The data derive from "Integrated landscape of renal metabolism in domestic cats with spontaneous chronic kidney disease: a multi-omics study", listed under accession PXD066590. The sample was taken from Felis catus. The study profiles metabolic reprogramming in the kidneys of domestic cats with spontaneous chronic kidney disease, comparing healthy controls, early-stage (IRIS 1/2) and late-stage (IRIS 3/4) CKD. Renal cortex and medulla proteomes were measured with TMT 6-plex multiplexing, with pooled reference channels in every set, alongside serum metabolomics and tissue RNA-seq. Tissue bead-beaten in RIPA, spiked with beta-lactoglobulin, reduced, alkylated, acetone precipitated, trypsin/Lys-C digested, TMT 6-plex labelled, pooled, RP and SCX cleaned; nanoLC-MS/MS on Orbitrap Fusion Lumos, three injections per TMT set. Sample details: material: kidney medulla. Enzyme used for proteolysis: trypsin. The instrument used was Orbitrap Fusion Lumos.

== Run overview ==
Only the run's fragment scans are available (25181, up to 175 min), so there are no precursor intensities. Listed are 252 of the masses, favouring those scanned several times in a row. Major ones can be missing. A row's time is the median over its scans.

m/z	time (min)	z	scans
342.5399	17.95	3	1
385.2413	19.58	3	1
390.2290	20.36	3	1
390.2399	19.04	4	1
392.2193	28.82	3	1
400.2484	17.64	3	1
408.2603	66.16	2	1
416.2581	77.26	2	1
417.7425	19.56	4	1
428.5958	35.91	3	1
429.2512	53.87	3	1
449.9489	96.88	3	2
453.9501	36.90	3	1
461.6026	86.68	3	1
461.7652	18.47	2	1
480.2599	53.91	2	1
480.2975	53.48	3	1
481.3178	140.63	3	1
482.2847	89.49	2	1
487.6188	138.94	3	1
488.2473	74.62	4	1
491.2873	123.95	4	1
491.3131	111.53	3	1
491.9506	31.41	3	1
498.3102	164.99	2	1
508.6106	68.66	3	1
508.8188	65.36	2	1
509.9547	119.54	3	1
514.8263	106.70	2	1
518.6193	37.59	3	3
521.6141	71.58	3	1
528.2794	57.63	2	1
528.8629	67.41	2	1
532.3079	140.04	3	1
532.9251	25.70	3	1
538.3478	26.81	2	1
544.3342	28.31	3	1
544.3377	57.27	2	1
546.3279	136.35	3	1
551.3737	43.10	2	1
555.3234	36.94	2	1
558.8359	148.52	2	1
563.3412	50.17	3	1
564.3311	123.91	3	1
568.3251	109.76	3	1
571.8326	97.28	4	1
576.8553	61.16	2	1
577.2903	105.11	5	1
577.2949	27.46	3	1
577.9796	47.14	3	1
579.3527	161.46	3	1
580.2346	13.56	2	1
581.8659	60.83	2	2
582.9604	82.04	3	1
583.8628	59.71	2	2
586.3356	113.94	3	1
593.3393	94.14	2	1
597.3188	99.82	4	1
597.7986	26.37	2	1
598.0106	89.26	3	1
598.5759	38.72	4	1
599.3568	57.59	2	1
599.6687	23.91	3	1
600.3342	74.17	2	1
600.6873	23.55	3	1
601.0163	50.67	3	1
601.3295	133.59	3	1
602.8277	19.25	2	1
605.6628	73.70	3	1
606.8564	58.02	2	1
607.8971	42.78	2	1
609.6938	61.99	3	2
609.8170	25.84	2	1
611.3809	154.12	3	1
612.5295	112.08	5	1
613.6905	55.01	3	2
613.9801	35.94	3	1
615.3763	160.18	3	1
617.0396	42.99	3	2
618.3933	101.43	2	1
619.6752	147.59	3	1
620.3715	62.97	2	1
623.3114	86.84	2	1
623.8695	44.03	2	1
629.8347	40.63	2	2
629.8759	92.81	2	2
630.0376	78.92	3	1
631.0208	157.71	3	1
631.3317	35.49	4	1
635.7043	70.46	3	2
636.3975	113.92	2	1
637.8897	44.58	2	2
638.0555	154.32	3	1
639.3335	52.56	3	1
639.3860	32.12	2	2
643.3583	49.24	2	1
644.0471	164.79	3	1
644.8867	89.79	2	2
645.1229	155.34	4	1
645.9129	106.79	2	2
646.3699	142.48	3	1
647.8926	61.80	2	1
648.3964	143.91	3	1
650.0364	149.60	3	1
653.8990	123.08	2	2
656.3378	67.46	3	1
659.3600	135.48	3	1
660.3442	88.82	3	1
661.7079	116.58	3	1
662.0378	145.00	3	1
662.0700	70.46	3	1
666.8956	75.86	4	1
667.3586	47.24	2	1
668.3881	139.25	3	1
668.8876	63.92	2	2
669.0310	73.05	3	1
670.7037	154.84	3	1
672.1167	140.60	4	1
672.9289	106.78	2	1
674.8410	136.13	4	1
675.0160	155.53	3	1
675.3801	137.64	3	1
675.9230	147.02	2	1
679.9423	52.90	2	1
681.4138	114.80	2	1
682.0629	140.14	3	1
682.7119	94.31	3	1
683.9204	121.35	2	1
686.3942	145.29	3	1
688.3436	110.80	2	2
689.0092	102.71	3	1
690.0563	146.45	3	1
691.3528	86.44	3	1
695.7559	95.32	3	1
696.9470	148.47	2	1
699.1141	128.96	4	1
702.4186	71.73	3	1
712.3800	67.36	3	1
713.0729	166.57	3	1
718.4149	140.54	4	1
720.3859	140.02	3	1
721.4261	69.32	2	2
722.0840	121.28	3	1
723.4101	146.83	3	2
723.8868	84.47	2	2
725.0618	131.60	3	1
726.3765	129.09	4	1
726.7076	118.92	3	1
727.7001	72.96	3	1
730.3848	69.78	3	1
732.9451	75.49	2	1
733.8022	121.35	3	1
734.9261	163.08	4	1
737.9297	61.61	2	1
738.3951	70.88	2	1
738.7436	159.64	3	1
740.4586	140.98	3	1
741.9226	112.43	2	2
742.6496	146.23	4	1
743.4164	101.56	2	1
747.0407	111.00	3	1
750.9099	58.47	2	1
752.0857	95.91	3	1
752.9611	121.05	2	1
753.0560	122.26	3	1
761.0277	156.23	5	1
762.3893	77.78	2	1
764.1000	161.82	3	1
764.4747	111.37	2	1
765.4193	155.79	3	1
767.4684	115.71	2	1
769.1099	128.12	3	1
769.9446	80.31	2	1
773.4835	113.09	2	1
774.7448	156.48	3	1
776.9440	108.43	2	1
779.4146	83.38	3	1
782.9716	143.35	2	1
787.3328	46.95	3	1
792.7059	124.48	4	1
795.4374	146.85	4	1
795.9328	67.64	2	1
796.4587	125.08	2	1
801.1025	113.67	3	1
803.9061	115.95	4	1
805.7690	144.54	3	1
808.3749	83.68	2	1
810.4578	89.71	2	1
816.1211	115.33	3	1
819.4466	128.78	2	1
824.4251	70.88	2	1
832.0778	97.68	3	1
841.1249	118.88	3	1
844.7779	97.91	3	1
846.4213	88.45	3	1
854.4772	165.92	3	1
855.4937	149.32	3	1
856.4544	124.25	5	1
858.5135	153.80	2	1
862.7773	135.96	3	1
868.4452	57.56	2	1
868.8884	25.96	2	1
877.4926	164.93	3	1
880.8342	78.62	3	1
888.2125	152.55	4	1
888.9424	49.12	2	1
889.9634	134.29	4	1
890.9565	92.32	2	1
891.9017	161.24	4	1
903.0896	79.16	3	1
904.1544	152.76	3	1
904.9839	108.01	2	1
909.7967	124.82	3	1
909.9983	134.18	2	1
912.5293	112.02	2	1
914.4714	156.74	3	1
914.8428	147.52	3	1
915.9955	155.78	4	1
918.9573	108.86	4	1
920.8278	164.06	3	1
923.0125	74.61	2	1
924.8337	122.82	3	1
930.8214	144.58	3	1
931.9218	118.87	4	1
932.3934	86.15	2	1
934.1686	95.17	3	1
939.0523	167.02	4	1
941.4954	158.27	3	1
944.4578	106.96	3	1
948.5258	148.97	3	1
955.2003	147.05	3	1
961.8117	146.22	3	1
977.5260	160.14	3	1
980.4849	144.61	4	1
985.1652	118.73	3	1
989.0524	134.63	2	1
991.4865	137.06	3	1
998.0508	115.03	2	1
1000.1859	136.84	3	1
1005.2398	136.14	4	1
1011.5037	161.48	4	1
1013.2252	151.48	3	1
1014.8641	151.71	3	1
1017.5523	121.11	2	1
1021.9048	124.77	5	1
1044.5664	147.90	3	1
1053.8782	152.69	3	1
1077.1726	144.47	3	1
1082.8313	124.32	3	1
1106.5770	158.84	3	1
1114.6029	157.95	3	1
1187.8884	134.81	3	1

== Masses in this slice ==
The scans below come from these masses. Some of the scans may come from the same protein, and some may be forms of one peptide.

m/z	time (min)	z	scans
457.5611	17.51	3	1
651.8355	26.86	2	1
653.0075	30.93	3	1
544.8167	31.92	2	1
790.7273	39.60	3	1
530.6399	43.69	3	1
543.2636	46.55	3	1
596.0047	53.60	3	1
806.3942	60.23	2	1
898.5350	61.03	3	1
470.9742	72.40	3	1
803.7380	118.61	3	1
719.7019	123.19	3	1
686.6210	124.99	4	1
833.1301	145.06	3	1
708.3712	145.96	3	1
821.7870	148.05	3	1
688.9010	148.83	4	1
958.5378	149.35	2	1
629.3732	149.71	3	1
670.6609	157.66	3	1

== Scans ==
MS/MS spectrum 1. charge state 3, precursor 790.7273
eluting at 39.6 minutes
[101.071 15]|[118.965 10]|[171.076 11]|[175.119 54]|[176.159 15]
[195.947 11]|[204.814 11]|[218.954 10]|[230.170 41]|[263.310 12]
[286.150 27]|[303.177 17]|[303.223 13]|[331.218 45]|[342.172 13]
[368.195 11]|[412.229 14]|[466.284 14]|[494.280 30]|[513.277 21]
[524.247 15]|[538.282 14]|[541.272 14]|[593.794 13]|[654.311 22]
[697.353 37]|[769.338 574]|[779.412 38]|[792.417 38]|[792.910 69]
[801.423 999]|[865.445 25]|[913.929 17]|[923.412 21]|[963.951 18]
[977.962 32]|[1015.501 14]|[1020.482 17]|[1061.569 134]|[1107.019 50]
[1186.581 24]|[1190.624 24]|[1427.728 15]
Matches:
1) [TMT6plex]-TYC[Carbamidomethyl]DPGTREPVTYGQLQR (confidence 99%)
Ion assignments: 175.119 (y1), 303.177 (y2), 865.445 (y7), 1061.569 (y9), 1190.624 (y10), 801.423 (y14^2), 1020.482 (y17^2), 331.218 (b1), 494.280 (b2), 654.311 (b3), 769.338 (b4), 923.412 (b6), 913.929 (b14^2), 977.962 (b15^2), 286.150 (y2-17), 792.417 (y14-18^2), 792.910 (y14-17^2), 303.223 (a1), 466.284 (a2), 412.229 (internal PGTR), 541.272 (internal PGTRE), 101.071 (immonium Q), 230.170 (intact tag)

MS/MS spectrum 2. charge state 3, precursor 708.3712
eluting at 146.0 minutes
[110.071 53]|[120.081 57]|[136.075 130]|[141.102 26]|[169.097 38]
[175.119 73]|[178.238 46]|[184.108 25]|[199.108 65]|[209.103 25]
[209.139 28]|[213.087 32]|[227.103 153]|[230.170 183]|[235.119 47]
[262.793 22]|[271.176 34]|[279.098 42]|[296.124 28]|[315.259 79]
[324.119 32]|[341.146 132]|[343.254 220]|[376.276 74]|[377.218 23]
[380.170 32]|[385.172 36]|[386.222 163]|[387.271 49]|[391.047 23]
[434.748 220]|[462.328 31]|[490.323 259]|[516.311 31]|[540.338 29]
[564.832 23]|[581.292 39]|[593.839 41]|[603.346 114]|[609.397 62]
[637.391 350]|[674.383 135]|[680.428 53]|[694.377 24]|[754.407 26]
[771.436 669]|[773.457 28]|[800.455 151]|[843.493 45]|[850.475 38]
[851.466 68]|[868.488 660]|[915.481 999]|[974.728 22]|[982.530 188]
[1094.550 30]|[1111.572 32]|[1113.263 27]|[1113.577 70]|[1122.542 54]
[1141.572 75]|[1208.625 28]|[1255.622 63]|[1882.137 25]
Matches:
1) [TMT6plex]-IFFYDPENPPASEVIR (confidence 99%)
Ion assignments: 175.119 (y1), 387.271 (y3), 516.311 (y4), 603.346 (y5), 674.383 (y6), 771.436 (y7), 386.222 (y7^2), 868.488 (y8), 434.748 (y8^2), 982.530 (y9), 1111.572 (y10), 1208.625 (y11), 343.254 (b1), 490.323 (b2), 637.391 (b3), 800.455 (b4), 915.481 (b5), 1141.572 (b7), 1255.622 (b8), 271.176 (y2-17), 754.407 (y7-17), 377.218 (y7-18^2), 850.475 (y8-18), 851.466 (y8-17), 1094.550 (y10-17), 315.259 (a1), 462.328 (a2), 609.397 (a3), 1113.577 (a7), 141.102 (internal PA-28), 169.097 (internal PA), 199.108 (internal PE-28), 213.087 (internal DP), 227.103 (internal PE), 279.098 (internal YD), 341.146 (internal PEN), 385.172 (internal PASE), 581.292 (internal PPASEV), 120.081 (immonium F), 136.075 (immonium Y), 230.170 (intact tag)

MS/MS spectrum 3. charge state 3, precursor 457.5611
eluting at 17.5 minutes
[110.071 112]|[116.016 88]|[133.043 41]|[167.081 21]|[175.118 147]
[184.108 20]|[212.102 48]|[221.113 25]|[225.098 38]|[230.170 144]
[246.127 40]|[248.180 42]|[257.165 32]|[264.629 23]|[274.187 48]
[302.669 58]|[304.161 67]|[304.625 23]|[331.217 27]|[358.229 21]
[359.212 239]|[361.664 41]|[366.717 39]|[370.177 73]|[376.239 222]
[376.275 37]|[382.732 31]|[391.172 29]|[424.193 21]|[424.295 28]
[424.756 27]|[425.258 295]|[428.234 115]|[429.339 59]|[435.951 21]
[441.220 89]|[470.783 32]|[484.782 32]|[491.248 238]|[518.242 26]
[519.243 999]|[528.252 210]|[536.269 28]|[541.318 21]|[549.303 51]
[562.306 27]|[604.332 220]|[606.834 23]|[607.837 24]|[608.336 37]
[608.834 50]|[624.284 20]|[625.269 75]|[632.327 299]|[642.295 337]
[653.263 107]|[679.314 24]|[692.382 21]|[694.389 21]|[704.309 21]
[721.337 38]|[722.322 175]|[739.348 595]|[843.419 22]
Matches:
1) [TMT6plex]-EC[Carbamidomethyl]IPNSHER (confidence 99%)
Ion assignments: 175.118 (y1), 304.161 (y2), 441.220 (y3), 221.113 (y3^2), 528.252 (y4), 264.629 (y4^2), 642.295 (y5), 739.348 (y6), 370.177 (y6^2), 359.212 (b1), 519.243 (b2), 632.327 (b3), 843.419 (b5), 424.193 (y3-17), 624.284 (y5-18), 625.269 (y5-17), 721.337 (y6-18), 722.322 (y6-17), 361.664 (y6-17^2), 331.217 (a1), 491.248 (a2), 604.332 (a3), 184.108 (internal PN-28), 212.102 (internal PN), 225.098 (internal SH), 110.071 (immonium H), 133.043 (immonium C(cam)), 230.170 (intact tag)

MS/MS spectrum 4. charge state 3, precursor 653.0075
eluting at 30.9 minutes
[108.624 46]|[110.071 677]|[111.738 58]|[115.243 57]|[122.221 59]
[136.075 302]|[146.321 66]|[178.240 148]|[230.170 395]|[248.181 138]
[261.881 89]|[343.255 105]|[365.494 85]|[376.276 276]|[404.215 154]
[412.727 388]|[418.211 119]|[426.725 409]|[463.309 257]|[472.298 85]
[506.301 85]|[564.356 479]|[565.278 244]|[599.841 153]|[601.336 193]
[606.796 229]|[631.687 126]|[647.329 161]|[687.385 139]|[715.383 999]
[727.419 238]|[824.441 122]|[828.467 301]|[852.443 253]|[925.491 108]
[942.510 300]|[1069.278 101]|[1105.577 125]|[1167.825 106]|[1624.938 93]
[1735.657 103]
Matches:
1) [TMT6plex]-LEENHYNTYTSK[TMT6plex] (confidence 99%)
Ion assignments: 376.276 (y1), 463.309 (y2), 564.356 (y3), 727.419 (y4), 828.467 (y5), 942.510 (y6), 1105.577 (y7), 343.255 (b1), 472.298 (b2), 601.336 (b3), 715.383 (b4), 852.443 (b5), 426.725 (b5^2), 565.278 (b7^2), 925.491 (y6-17), 418.211 (b5-17^2), 606.796 (b8-18^2), 687.385 (a4), 647.329 (p-17^3), 110.071 (immonium H), 136.075 (immonium Y), 230.170 (intact tag)

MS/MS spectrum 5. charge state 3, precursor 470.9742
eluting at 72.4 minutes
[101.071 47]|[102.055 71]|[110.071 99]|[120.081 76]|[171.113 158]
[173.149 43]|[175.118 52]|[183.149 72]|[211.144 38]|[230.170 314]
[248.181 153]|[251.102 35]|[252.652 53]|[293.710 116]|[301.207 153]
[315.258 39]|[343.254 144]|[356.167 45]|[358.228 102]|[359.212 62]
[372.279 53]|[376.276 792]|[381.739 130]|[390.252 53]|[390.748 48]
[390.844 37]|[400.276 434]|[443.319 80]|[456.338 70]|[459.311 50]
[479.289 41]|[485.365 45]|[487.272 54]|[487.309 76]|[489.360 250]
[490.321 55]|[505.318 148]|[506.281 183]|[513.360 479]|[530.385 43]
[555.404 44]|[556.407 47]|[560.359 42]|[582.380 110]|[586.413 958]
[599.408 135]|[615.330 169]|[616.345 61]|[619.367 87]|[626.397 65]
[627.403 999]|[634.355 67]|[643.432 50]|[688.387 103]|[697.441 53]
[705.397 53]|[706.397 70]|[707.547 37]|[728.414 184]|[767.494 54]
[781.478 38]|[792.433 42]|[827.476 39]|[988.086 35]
Matches:
1) [TMT6plex]-AVLNPTPIK[TMT6plex] (confidence 99%)
Ion assignments: 376.276 (y1), 489.360 (y2), 586.413 (y3), 293.710 (y3^2), 301.207 (b1), 400.276 (b2), 513.360 (b3), 627.403 (b4), 372.279 (a2), 485.365 (a3), 599.408 (a4), 183.149 (internal PI-28), 211.144 (internal PI), 230.170 (intact tag)

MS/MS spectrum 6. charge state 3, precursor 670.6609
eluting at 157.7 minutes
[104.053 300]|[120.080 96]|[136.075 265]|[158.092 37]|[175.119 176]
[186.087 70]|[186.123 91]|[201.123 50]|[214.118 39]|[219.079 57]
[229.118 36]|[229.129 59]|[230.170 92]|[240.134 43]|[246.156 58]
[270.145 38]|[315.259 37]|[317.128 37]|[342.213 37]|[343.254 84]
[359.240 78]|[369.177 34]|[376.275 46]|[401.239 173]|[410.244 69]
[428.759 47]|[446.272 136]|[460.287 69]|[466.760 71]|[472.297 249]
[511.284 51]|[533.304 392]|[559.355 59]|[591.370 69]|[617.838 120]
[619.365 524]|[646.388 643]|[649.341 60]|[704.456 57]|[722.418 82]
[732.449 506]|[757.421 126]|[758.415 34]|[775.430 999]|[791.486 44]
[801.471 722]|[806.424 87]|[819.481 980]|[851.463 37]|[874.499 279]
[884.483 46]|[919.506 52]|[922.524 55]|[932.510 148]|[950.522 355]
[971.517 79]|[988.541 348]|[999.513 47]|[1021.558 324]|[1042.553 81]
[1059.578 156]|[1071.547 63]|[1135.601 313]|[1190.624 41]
Matches:
1) M[Oxidation]DTWLYLGYEYVTALR (confidence 70%)
Ion assignments: 175.119 (y1), 359.240 (y3), 460.287 (y4), 559.355 (y5), 722.418 (y6), 851.463 (y7), 1071.547 (y9), 158.092 (y1-17), 342.213 (y3-17), 104.053 (immonium M), 136.075 (immonium Y)

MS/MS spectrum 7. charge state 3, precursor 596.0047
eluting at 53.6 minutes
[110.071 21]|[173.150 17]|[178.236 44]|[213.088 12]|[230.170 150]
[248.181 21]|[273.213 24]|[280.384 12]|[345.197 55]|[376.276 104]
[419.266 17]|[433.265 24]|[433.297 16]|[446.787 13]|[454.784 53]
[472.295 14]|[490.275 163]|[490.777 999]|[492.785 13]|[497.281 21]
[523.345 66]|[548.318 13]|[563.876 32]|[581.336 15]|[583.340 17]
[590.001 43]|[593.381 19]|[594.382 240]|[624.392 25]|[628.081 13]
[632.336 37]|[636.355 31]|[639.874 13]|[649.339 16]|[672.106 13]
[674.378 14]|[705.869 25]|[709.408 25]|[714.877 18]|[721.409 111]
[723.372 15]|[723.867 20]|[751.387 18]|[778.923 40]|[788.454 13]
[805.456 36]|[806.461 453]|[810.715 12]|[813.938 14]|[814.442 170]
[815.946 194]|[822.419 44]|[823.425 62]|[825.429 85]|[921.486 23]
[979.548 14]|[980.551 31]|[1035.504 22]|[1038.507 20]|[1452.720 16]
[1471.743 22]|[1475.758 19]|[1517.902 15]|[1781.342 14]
Matches:
1) [TMT6plex]-DYK[TMT6plex]DPDAFK[TMT6plex] (confidence 99%)
Ion assignments: 376.276 (y1), 523.345 (y2), 594.382 (y3), 709.408 (y4), 806.461 (y5), 921.486 (y6), 639.874 (y7^2), 721.409 (y8^2), 345.197 (b1), 433.265 (b3^2), 980.551 (b4), 490.777 (b4^2), 632.336 (b7^2), 705.869 (b8^2), 788.454 (y5-18), 590.001 (p-18^3), 213.088 (internal DP), 636.355 (internal YK[TMT6plex]D), 230.170 (intact tag)

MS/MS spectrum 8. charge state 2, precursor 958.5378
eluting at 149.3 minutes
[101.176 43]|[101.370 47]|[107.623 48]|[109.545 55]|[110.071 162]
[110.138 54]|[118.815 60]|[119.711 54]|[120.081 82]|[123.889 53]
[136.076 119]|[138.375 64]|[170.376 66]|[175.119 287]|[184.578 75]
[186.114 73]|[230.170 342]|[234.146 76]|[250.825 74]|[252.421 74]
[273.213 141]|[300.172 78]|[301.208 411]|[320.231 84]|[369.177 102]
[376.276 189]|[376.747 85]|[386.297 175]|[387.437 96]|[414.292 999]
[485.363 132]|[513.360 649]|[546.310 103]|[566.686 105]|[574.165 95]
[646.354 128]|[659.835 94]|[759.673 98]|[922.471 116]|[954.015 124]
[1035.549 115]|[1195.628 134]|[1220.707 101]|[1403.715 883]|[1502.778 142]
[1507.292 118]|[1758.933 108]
Matches:
1) [TMT6plex]-ALVPAAELFESGVIDR (confidence 90%)
Ion assignments: 175.119 (y1), 646.354 (y6), 922.471 (y8), 1035.549 (y9), 1403.715 (y13), 1502.778 (y14), 301.208 (b1), 414.292 (b2), 513.360 (b3), 273.213 (a1), 386.297 (a2), 485.363 (a3), 369.177 (internal PAAE), 120.081 (immonium F), 230.170 (intact tag)

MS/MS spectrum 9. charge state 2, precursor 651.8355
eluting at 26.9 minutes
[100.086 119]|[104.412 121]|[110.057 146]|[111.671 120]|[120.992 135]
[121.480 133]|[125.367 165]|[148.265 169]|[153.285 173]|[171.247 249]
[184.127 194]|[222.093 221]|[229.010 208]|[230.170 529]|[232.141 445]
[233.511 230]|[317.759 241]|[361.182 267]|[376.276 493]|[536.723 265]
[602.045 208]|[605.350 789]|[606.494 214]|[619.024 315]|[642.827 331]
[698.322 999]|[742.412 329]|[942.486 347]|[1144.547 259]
Matches:
1) [TMT6plex]-FLDHAEEGR (confidence 98%)
Ion assignments: 232.141 (y2), 361.182 (y3), 698.322 (y6), 605.350 (b3), 742.412 (b4), 942.486 (b6), 642.827 (p-18^2), 230.170 (intact tag)

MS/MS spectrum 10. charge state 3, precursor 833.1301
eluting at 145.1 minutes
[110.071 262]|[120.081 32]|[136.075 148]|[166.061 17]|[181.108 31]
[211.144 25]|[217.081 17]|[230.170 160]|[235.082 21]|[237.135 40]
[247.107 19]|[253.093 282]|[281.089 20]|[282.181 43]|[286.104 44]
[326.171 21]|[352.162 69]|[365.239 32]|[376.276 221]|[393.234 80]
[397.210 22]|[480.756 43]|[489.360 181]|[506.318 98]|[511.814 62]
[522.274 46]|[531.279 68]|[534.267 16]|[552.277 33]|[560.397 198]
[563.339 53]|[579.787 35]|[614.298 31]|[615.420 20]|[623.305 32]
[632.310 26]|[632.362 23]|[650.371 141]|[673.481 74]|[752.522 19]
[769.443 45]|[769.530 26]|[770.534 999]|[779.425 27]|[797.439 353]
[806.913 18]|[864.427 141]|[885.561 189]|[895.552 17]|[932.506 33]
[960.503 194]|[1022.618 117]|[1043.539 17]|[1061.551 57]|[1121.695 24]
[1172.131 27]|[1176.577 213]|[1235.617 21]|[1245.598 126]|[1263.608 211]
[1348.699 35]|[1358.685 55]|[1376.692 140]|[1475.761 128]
Matches:
1) [TMT6plex]-YLGSFYTDSLVHDPLALK[TMT6plex] (confidence 99%)
Ion assignments: 376.276 (y1), 489.360 (y2), 560.397 (y3), 673.481 (y4), 770.534 (y5), 885.561 (y6), 1022.618 (y7), 511.814 (y7^2), 1121.695 (y8), 769.443 (y12^2), 393.234 (b1), 506.318 (b2), 563.339 (b3), 650.371 (b4), 797.439 (b5), 960.503 (b6), 1061.551 (b7), 1176.577 (b8), 1263.608 (b9), 1376.692 (b10), 1475.761 (b11), 806.913 (b12^2), 864.427 (b13^2), 632.362 (b4-18), 779.425 (b5-18), 1043.539 (b7-18), 1245.598 (b9-18), 1358.685 (b10-18), 365.239 (a1), 932.506 (a6), 1235.617 (a9), 1348.699 (a10), 211.144 (internal PL), 217.081 (internal TD), 237.135 (internal VH), 253.093 (internal HD), 282.181 (internal PLA), 326.171 (internal DPL), 352.162 (internal VHD), 397.210 (internal DPLA), 110.071 (immonium H), 120.081 (immonium F), 136.075 (immonium Y), 230.170 (intact tag)

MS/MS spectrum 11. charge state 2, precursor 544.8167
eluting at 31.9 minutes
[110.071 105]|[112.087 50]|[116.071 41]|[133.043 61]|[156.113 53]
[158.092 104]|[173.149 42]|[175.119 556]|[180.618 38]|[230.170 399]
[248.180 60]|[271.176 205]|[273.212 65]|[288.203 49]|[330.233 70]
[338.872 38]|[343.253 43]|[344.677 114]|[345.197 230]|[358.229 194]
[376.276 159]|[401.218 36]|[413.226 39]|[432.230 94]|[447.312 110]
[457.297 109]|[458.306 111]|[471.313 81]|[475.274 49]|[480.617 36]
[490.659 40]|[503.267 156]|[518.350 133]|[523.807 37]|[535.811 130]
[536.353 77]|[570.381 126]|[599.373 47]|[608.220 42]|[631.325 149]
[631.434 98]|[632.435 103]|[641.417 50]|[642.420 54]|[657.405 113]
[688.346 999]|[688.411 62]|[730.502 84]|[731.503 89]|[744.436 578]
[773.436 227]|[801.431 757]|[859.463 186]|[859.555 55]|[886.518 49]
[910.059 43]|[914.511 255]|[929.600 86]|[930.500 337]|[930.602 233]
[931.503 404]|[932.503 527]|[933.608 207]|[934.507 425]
Matches:
1) [TMT6plex]-DSAQGLLR (confidence 99%)
Ion assignments: 175.119 (y1), 288.203 (y2), 458.306 (y4), 657.405 (y6), 744.436 (y7), 345.197 (b1), 432.230 (b2), 503.267 (b3), 631.325 (b4), 688.346 (b5), 801.431 (b6), 914.511 (b7), 158.092 (y1-17), 271.176 (y2-17), 475.274 (a3), 773.436 (a6), 886.518 (a7), 535.811 (p-18^2), 112.087 (immonium R-17), 230.170 (intact tag)

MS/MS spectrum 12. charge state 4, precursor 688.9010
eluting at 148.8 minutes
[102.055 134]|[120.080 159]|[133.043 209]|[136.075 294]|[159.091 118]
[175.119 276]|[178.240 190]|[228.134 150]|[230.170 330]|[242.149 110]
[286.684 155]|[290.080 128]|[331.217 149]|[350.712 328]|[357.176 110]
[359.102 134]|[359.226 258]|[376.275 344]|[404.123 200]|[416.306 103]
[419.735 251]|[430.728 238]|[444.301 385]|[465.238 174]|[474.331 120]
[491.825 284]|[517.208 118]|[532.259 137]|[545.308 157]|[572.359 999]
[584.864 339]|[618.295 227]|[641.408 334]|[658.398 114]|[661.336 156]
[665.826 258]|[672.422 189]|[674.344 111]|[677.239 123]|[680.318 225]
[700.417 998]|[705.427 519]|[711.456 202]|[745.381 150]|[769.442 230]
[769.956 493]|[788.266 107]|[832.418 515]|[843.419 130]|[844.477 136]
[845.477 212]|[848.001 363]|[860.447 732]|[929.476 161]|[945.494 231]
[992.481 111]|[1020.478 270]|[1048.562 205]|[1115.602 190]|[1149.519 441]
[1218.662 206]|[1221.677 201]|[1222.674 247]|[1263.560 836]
Matches:
1) [TMT6plex]-K[TMT6plex]VPAQWLQEVGILSAEELQR (confidence 99%)
Ion assignments: 175.119 (y1), 545.308 (y4), 674.344 (y5), 745.381 (y6), 832.418 (y7), 945.494 (y8), 1115.602 (y10), 491.825 (b5^2), 584.864 (b6^2), 641.408 (b7^2), 769.956 (b9^2), 848.001 (b11^2), 357.176 (internal QEV), 102.055 (immonium E), 159.091 (immonium W), 230.170 (intact tag)

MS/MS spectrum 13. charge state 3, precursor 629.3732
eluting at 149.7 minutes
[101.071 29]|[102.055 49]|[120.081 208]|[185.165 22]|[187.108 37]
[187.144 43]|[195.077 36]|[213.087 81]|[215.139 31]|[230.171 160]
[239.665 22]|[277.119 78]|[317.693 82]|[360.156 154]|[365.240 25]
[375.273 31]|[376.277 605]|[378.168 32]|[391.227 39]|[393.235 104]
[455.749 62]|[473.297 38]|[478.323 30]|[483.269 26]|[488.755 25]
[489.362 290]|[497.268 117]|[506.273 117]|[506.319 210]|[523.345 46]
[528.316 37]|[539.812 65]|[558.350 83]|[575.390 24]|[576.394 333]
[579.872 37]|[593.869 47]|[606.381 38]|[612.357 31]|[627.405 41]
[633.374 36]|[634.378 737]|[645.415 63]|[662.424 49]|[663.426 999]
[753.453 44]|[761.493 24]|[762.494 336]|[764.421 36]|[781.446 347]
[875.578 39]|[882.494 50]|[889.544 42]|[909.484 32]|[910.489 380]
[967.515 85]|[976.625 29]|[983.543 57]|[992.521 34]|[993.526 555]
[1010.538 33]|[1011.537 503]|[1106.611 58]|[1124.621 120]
Matches:
1) [TMT6plex]-YIQFETLVSSIK[TMT6plex] (confidence 99%)
Ion assignments: 376.277 (y1), 489.362 (y2), 576.394 (y3), 663.426 (y4), 762.494 (y5), 875.578 (y6), 976.625 (y7), 393.235 (b1), 506.319 (b2), 634.378 (b3), 781.446 (b4), 910.489 (b5), 1011.537 (b6), 1124.621 (b7), 645.415 (y4-18), 764.421 (b4-17), 993.526 (b6-18), 1106.611 (b7-18), 365.240 (a1), 478.323 (a2), 606.381 (a3), 753.453 (a4), 882.494 (a5), 983.543 (a6), 187.108 (internal VS), 187.144 (internal TL-28), 215.139 (internal TL), 277.119 (internal FE), 360.156 (internal FET-18), 378.168 (internal FET), 101.071 (immonium Q), 102.055 (immonium E), 120.081 (immonium F), 230.171 (intact tag)

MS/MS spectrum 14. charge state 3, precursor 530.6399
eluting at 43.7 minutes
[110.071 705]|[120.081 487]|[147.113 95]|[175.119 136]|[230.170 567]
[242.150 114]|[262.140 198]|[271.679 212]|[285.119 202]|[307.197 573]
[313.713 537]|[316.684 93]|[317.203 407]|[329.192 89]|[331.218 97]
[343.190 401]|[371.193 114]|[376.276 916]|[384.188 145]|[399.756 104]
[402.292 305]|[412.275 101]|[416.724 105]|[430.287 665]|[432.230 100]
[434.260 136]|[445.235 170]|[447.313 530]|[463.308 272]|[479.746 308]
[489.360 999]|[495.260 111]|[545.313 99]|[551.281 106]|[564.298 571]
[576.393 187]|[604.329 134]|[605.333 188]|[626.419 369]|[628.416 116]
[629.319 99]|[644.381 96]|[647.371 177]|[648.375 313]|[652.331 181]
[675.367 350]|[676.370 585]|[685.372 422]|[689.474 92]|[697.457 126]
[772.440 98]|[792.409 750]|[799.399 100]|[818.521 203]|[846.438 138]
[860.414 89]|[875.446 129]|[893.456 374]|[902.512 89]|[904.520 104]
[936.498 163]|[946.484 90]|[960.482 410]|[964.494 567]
Matches:
1) [TMT6plex]-YGNIDTAHLK[TMT6plex] (confidence 99%)
Ion assignments: 376.276 (y1), 489.360 (y2), 626.419 (y3), 313.713 (y3^2), 697.457 (y4), 399.756 (y5^2), 564.298 (b3), 792.409 (b5), 893.456 (b6), 964.494 (b7), 551.281 (b8^2), 875.446 (b6-18), 946.484 (b7-18), 936.498 (a7), 110.071 (immonium H), 230.170 (intact tag)

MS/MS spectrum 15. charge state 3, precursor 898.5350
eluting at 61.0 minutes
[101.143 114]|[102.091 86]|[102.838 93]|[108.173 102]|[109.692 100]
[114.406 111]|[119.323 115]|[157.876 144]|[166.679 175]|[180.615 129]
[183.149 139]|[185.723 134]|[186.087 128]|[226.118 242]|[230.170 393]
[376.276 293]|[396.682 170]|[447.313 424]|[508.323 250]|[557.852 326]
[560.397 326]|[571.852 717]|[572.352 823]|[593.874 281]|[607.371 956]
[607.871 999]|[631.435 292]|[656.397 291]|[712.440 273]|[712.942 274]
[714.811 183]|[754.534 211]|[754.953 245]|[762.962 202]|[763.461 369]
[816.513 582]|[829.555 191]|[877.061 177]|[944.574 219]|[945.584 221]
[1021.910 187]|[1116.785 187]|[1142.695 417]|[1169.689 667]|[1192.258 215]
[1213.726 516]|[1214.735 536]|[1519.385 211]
Matches:
1) [TMT6plex]-LK[TMT6plex]EQGQAPITPQQGQALAK[TMT6plex] (confidence 99%)
Ion assignments: 376.276 (y1), 447.313 (y2), 560.397 (y3), 631.435 (y4), 816.513 (y6), 944.574 (y7), 1169.689 (y9), 829.555 (b3), 1142.695 (b6), 571.852 (b6^2), 1213.726 (b7), 607.371 (b7^2), 712.440 (b9^2), 762.962 (b10^2), 186.087 (internal QG), 226.118 (internal PQ), 230.170 (intact tag), 572.352 (b6^2 iso1), 607.871 (b7^2 iso1), 712.942 (b9^2 iso1), 763.461 (b10^2 iso1), 945.584 (y7 iso1), 1214.735 (b7 iso1)

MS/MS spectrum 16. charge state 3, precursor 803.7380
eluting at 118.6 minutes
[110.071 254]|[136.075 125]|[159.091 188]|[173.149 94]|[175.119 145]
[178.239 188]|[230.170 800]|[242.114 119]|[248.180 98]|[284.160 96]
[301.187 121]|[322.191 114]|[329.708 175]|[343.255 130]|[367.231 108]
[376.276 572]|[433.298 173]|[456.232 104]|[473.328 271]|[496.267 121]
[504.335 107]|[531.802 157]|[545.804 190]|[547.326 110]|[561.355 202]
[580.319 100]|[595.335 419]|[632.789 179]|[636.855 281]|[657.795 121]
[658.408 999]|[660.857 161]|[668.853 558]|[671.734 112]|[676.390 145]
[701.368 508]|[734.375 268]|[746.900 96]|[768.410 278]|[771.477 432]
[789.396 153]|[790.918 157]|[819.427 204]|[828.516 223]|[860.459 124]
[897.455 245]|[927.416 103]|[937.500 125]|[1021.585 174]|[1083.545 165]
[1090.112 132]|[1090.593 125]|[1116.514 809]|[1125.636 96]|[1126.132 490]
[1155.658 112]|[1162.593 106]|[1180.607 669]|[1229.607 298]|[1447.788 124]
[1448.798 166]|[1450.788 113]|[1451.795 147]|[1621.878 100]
Matches:
1) [TMT6plex]-VDGAEWGGDLPSVEAQLGSHR (confidence 90%)
Ion assignments: 175.119 (y1), 456.232 (y4), 768.410 (y7), 897.455 (y8), 1083.545 (y10), 1180.607 (y11), 701.368 (b5), 1116.514 (b9), 1229.607 (b10), 1162.593 (y11-18), 284.160 (internal PSV), 110.071 (immonium H), 159.091 (immonium W), 230.170 (intact tag)

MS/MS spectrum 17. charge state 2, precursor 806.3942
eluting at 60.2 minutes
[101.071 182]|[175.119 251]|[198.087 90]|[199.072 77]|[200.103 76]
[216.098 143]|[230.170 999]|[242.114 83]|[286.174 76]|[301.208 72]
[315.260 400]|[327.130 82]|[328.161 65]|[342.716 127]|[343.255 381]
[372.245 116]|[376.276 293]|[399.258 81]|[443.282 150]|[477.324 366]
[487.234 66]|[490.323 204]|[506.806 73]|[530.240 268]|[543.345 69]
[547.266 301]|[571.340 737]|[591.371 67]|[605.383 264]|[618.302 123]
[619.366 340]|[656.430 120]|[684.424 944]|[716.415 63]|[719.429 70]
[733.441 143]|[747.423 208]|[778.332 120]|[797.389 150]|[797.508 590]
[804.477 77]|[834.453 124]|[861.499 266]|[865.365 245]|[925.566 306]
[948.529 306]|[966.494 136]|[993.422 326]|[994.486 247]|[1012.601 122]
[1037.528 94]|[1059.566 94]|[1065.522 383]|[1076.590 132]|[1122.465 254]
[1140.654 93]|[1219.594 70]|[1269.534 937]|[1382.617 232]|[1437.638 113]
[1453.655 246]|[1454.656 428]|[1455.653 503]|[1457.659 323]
Matches:
1) [TMT6plex]-IFEQSC[Carbamidomethyl]APGSMR (confidence 99%)
Ion assignments: 175.119 (y1), 547.266 (y5), 618.302 (y6), 778.332 (y7), 865.365 (y8), 993.422 (y9), 1122.465 (y10), 1269.534 (y11), 343.255 (b1), 490.323 (b2), 619.366 (b3), 747.423 (b4), 834.453 (b5), 994.486 (b6), 1065.522 (b7), 1219.594 (b9), 530.240 (y5-17), 315.260 (a1), 591.371 (a3), 719.429 (a4), 966.494 (a6), 1037.528 (a7), 797.389 (p-18^2), 242.114 (internal PGS), 101.071 (immonium Q), 230.170 (intact tag)
Probable co-eluting peptide: [TMT6plex]-AAAQLLQSQAQQSGAQQTK[TMT6plex], 3+, precursor 805.78. Ions: 372.245 (b2), 376.276 (y1), 443.282 (b3), 477.324 (y2), 571.340 (b4), 605.383 (y3), 684.424 (b5), 733.441 (y4), 797.508 (b6), 804.477 (y5), 861.499 (y6), 925.566 (b7), 948.529 (y7), 1012.601 (b8), 1076.590 (y8), 1140.654 (b9)

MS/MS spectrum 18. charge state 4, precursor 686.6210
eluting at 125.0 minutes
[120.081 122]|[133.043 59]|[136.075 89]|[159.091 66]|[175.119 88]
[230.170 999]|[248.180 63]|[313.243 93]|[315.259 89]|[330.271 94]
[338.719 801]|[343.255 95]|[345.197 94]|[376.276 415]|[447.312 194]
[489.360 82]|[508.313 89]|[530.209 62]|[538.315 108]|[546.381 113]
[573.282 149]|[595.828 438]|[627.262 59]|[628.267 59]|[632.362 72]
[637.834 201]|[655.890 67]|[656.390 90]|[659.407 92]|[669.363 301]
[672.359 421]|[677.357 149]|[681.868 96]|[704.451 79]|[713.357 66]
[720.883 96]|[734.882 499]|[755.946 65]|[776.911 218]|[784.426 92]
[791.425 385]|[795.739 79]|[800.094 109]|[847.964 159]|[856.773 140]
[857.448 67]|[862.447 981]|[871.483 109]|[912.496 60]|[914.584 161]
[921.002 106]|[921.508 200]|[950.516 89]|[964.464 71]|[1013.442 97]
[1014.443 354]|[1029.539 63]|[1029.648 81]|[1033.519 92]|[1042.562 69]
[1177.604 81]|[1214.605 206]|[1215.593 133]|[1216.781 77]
Matches:
1) [TMT6plex]-DLK[TMT6plex]MEDFMLLC[Carbamidomethyl]PDGSRK[TMT6plex] at M+1 (confidence 99%)
Ion assignments: 376.276 (y1), 338.719 (y4^2), 776.911 (y11^2), 964.464 (y14^2), 800.094 (y16^3), 345.197 (b1), 538.315 (b5^2), 595.828 (b6^2), 669.363 (b7^2), 734.882 (b8^2), 791.425 (b9^2), 847.964 (b10^2), 659.407 (y4-17), 871.483 (y6-17), 681.868 (p-18^4), 120.081 (immonium F), 133.043 (immonium C(cam)), 230.170 (intact tag)

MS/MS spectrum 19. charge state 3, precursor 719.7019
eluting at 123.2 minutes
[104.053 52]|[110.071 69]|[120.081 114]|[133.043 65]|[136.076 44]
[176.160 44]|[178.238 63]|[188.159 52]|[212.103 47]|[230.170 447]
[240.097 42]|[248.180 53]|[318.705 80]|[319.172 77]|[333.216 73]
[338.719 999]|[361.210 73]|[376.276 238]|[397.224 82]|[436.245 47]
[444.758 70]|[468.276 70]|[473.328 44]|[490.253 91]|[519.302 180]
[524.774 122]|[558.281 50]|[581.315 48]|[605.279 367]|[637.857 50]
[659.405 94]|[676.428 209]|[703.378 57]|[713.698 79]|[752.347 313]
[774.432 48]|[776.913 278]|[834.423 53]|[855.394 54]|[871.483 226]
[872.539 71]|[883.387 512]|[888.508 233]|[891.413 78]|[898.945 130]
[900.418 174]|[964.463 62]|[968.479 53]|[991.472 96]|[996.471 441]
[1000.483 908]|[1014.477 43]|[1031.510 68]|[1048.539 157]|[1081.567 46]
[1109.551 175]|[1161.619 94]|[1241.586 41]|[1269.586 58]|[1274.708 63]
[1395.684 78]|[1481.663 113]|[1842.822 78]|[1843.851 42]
Matches:
1) [TMT6plex]-MEDFMLLC[Carbamidomethyl]PDGSRK[TMT6plex] (confidence 99%)
Ion assignments: 376.276 (y1), 676.428 (y4), 338.719 (y4^2), 888.508 (y6), 444.758 (y6^2), 1048.539 (y7), 524.774 (y7^2), 1161.619 (y8), 581.315 (y8^2), 1274.708 (y9), 637.857 (y9^2), 703.378 (y10^2), 776.913 (y11^2), 834.423 (y12^2), 898.945 (y13^2), 361.210 (b1), 490.253 (b2), 605.279 (b3), 752.347 (b4), 883.387 (b5), 996.471 (b6), 1109.551 (b7), 1269.586 (b8), 1481.663 (b10), 891.413 (b13^2), 659.405 (y4-17), 774.432 (y5-17), 871.483 (y6-17), 436.245 (y6-17^2), 1031.510 (y7-17), 333.216 (a1), 855.394 (a5), 968.479 (a6), 1081.567 (a7), 1241.586 (a8), 713.698 (p-18^3), 104.053 (immonium M), 120.081 (immonium F), 133.043 (immonium C(cam)), 230.170 (intact tag)

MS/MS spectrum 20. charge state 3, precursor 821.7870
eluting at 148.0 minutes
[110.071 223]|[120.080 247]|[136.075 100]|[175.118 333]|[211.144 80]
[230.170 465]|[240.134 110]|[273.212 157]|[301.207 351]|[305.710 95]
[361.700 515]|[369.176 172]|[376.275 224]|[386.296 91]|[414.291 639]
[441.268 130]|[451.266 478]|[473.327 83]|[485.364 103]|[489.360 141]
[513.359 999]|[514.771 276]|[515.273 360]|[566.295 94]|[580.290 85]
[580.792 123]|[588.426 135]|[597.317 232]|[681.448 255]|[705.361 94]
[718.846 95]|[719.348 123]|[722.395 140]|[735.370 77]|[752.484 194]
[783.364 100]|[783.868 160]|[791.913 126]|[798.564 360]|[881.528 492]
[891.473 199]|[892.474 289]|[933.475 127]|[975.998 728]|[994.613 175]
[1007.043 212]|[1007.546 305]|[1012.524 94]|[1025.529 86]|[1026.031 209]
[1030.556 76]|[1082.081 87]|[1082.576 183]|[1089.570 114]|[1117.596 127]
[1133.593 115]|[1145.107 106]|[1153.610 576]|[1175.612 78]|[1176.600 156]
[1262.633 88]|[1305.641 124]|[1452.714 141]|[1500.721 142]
Compared with scan 8, this peptide measures about 547.28 Da heavier. Shared peaks include that scan's b1, b2, b3 and y1.
Matches:
1) [TMT6plex]-ALVPAAELFESGVIDRDLYR (confidence 99%)
Ion assignments: 175.118 (y1), 451.266 (y3), 566.295 (y4), 722.395 (y5), 361.700 (y5^2), 597.317 (y10^2), 735.370 (y12^2), 791.913 (y13^2), 975.998 (y17^2), 1025.529 (y18^2), 1082.081 (y19^2), 301.207 (b1), 414.291 (b2), 513.359 (b3), 681.448 (b5), 752.484 (b6), 881.528 (b7), 994.613 (b8), 1007.043 (b17^2), 1145.107 (b19^2), 705.361 (y5-17), 933.475 (y7-17), 1089.570 (y9-17), 1175.612 (y10-18), 1176.600 (y10-17), 1305.641 (y11-17), 1452.714 (y12-17), 273.212 (a1), 386.296 (a2), 485.364 (a3), 240.134 (internal PAA), 369.176 (internal PAAE), 120.080 (immonium F), 136.075 (immonium Y), 230.170 (intact tag), 1007.546 (b17^2 iso1), 1026.031 (y18^2 iso1), 1082.576 (y19^2 iso1)

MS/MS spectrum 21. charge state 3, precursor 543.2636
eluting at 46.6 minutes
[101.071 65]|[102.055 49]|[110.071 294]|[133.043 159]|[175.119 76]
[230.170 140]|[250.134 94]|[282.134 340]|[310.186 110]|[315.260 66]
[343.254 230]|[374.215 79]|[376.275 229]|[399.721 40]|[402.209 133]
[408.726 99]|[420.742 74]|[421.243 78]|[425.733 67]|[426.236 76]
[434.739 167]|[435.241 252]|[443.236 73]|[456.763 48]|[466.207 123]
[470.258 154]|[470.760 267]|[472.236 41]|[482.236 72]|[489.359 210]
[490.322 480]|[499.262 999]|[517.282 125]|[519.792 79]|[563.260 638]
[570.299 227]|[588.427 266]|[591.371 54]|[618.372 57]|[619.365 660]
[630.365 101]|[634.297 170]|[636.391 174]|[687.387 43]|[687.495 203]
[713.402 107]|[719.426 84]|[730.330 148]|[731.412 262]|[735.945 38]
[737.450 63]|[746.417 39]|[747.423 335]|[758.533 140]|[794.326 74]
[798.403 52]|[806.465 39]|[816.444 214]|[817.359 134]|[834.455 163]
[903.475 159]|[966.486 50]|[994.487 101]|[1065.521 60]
Against scan 17, this peptide measures about 16.00 Da heavier. Recurring here: scan 17's b1, b2, b3, b4, b5, b6, b7 and y1. Shifted by that mass: that scan's y5 to 563.260, y6 to 634.297, y7 to 794.326.
Matches:
1) [TMT6plex]-IFEQSC[Carbamidomethyl]APGSM[Oxidation]R (confidence 99%)
Ion assignments: 175.119 (y1), 466.207 (y4), 563.260 (y5), 282.134 (y5^2), 634.297 (y6), 794.326 (y7), 343.254 (b1), 490.322 (b2), 619.365 (b3), 747.423 (b4), 834.455 (b5), 994.487 (b6), 1065.521 (b7), 402.209 (y4-64), 499.262 (y5-64), 250.134 (y5-64^2), 570.299 (y6-64), 730.330 (y7-64), 817.359 (y8-64), 816.444 (b5-18), 315.260 (a1), 591.371 (a3), 719.426 (a4), 806.465 (a5), 966.486 (a6), 101.071 (immonium Q), 102.055 (immonium E), 133.043 (immonium C(cam)), 230.170 (intact tag)
Probable co-eluting peptide: [TMT6plex]-GTEITHAVVIK[TMT6plex], 3+, precursor 542.67. Ions: 376.275 (y1), 489.359 (y2), 517.282 (b3), 588.427 (y3), 630.365 (b4), 687.495 (y4), 731.412 (b5), 758.533 (y5)

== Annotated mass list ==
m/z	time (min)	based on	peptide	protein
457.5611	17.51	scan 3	[TMT6plex]-EC[Carbamidomethyl]IPNSHER	Serotransferrin (A0ABI7XZV6)
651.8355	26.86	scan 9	[TMT6plex]-FLDHAEEGR	Flavin-containing monooxygenase (A0ABI7WA93)
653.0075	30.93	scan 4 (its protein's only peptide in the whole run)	[TMT6plex]-LEENHYNTYTSK[TMT6plex]	FGF1 (rests on one peptide)
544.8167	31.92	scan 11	[TMT6plex]-DSAQGLLR	Serotransferrin (A0ABI7XZV6)
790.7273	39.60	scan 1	[TMT6plex]-TYC[Carbamidomethyl]DPGTREPVTYGQLQR	PYGM
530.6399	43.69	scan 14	[TMT6plex]-YGNIDTAHLK[TMT6plex]	GLDC
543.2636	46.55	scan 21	[TMT6plex]-IFEQSC[Carbamidomethyl]APGSM[Oxidation]R	Serotransferrin (A0ABI7XZV6)
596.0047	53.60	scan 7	[TMT6plex]-DYK[TMT6plex]DPDAFK[TMT6plex]	Flavin-containing monooxygenase (A0ABI7WA93)
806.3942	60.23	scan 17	[TMT6plex]-IFEQSC[Carbamidomethyl]APGSMR	Serotransferrin (A0ABI7XZV6)
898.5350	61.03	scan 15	[TMT6plex]-LK[TMT6plex]EQGQAPITPQQGQALAK[TMT6plex]	RHOG
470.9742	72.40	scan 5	[TMT6plex]-AVLNPTPIK[TMT6plex]	RHOG
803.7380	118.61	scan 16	[TMT6plex]-VDGAEWGGDLPSVEAQLGSHR	PYGM
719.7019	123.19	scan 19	[TMT6plex]-MEDFMLLC[Carbamidomethyl]PDGSRK[TMT6plex]	Serotransferrin (A0ABI7XZV6)
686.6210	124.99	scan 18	[TMT6plex]-DLK[TMT6plex]MEDFMLLC[Carbamidomethyl]PDGSRK[TMT6plex] at M+1	Serotransferrin (A0ABI7XZV6)
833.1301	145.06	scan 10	[TMT6plex]-YLGSFYTDSLVHDPLALK[TMT6plex]	ACMSD
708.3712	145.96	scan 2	[TMT6plex]-IFFYDPENPPASEVIR	PON1
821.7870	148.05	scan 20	[TMT6plex]-ALVPAAELFESGVIDRDLYR	PYGM
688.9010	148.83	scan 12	[TMT6plex]-K[TMT6plex]VPAQWLQEVGILSAEELQR	PYGM
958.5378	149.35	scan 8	[TMT6plex]-ALVPAAELFESGVIDR	PYGM
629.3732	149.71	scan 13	[TMT6plex]-YIQFETLVSSIK[TMT6plex]	Flavin-containing monooxygenase (A0ABI7WA93)
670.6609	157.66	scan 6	M[Oxidation]DTWLYLGYEYVTALR (uncertain)	Serotransferrin (A0ABI7XZV6), if the peptide is right

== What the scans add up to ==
- Scans 1, 8, 12, 16 and 20: 5 peptides of Plectin (PYGM, A0ABI7VTX6). These scans cover residues 925-945, 3038-3057, 3365-3384 and 3566-3583 of its 4933 residues.
- Scans 3, 11, 17, 18, 19 and 21: 5 peptides of Serotransferrin (TF, A0ABI7XZV6). These scans cover residues 321-328, 505-516, 534-542 and 582-598 of its 708 residues. Scan 6 may belong here too.
- Scans 5 and 15: 2 peptides of Ras homolog family member G (RHOG, A0ABI7ZSG2). These scans cover residues 171-189 and 217-225 of its 233 residues.
- Scans 7, 9 and 13: 3 peptides of Flavin-containing monooxygenase (LOC101086441, A0ABI7WA93). These scans cover residues 43-51, 103-114 and 175-183 of its 532 residues.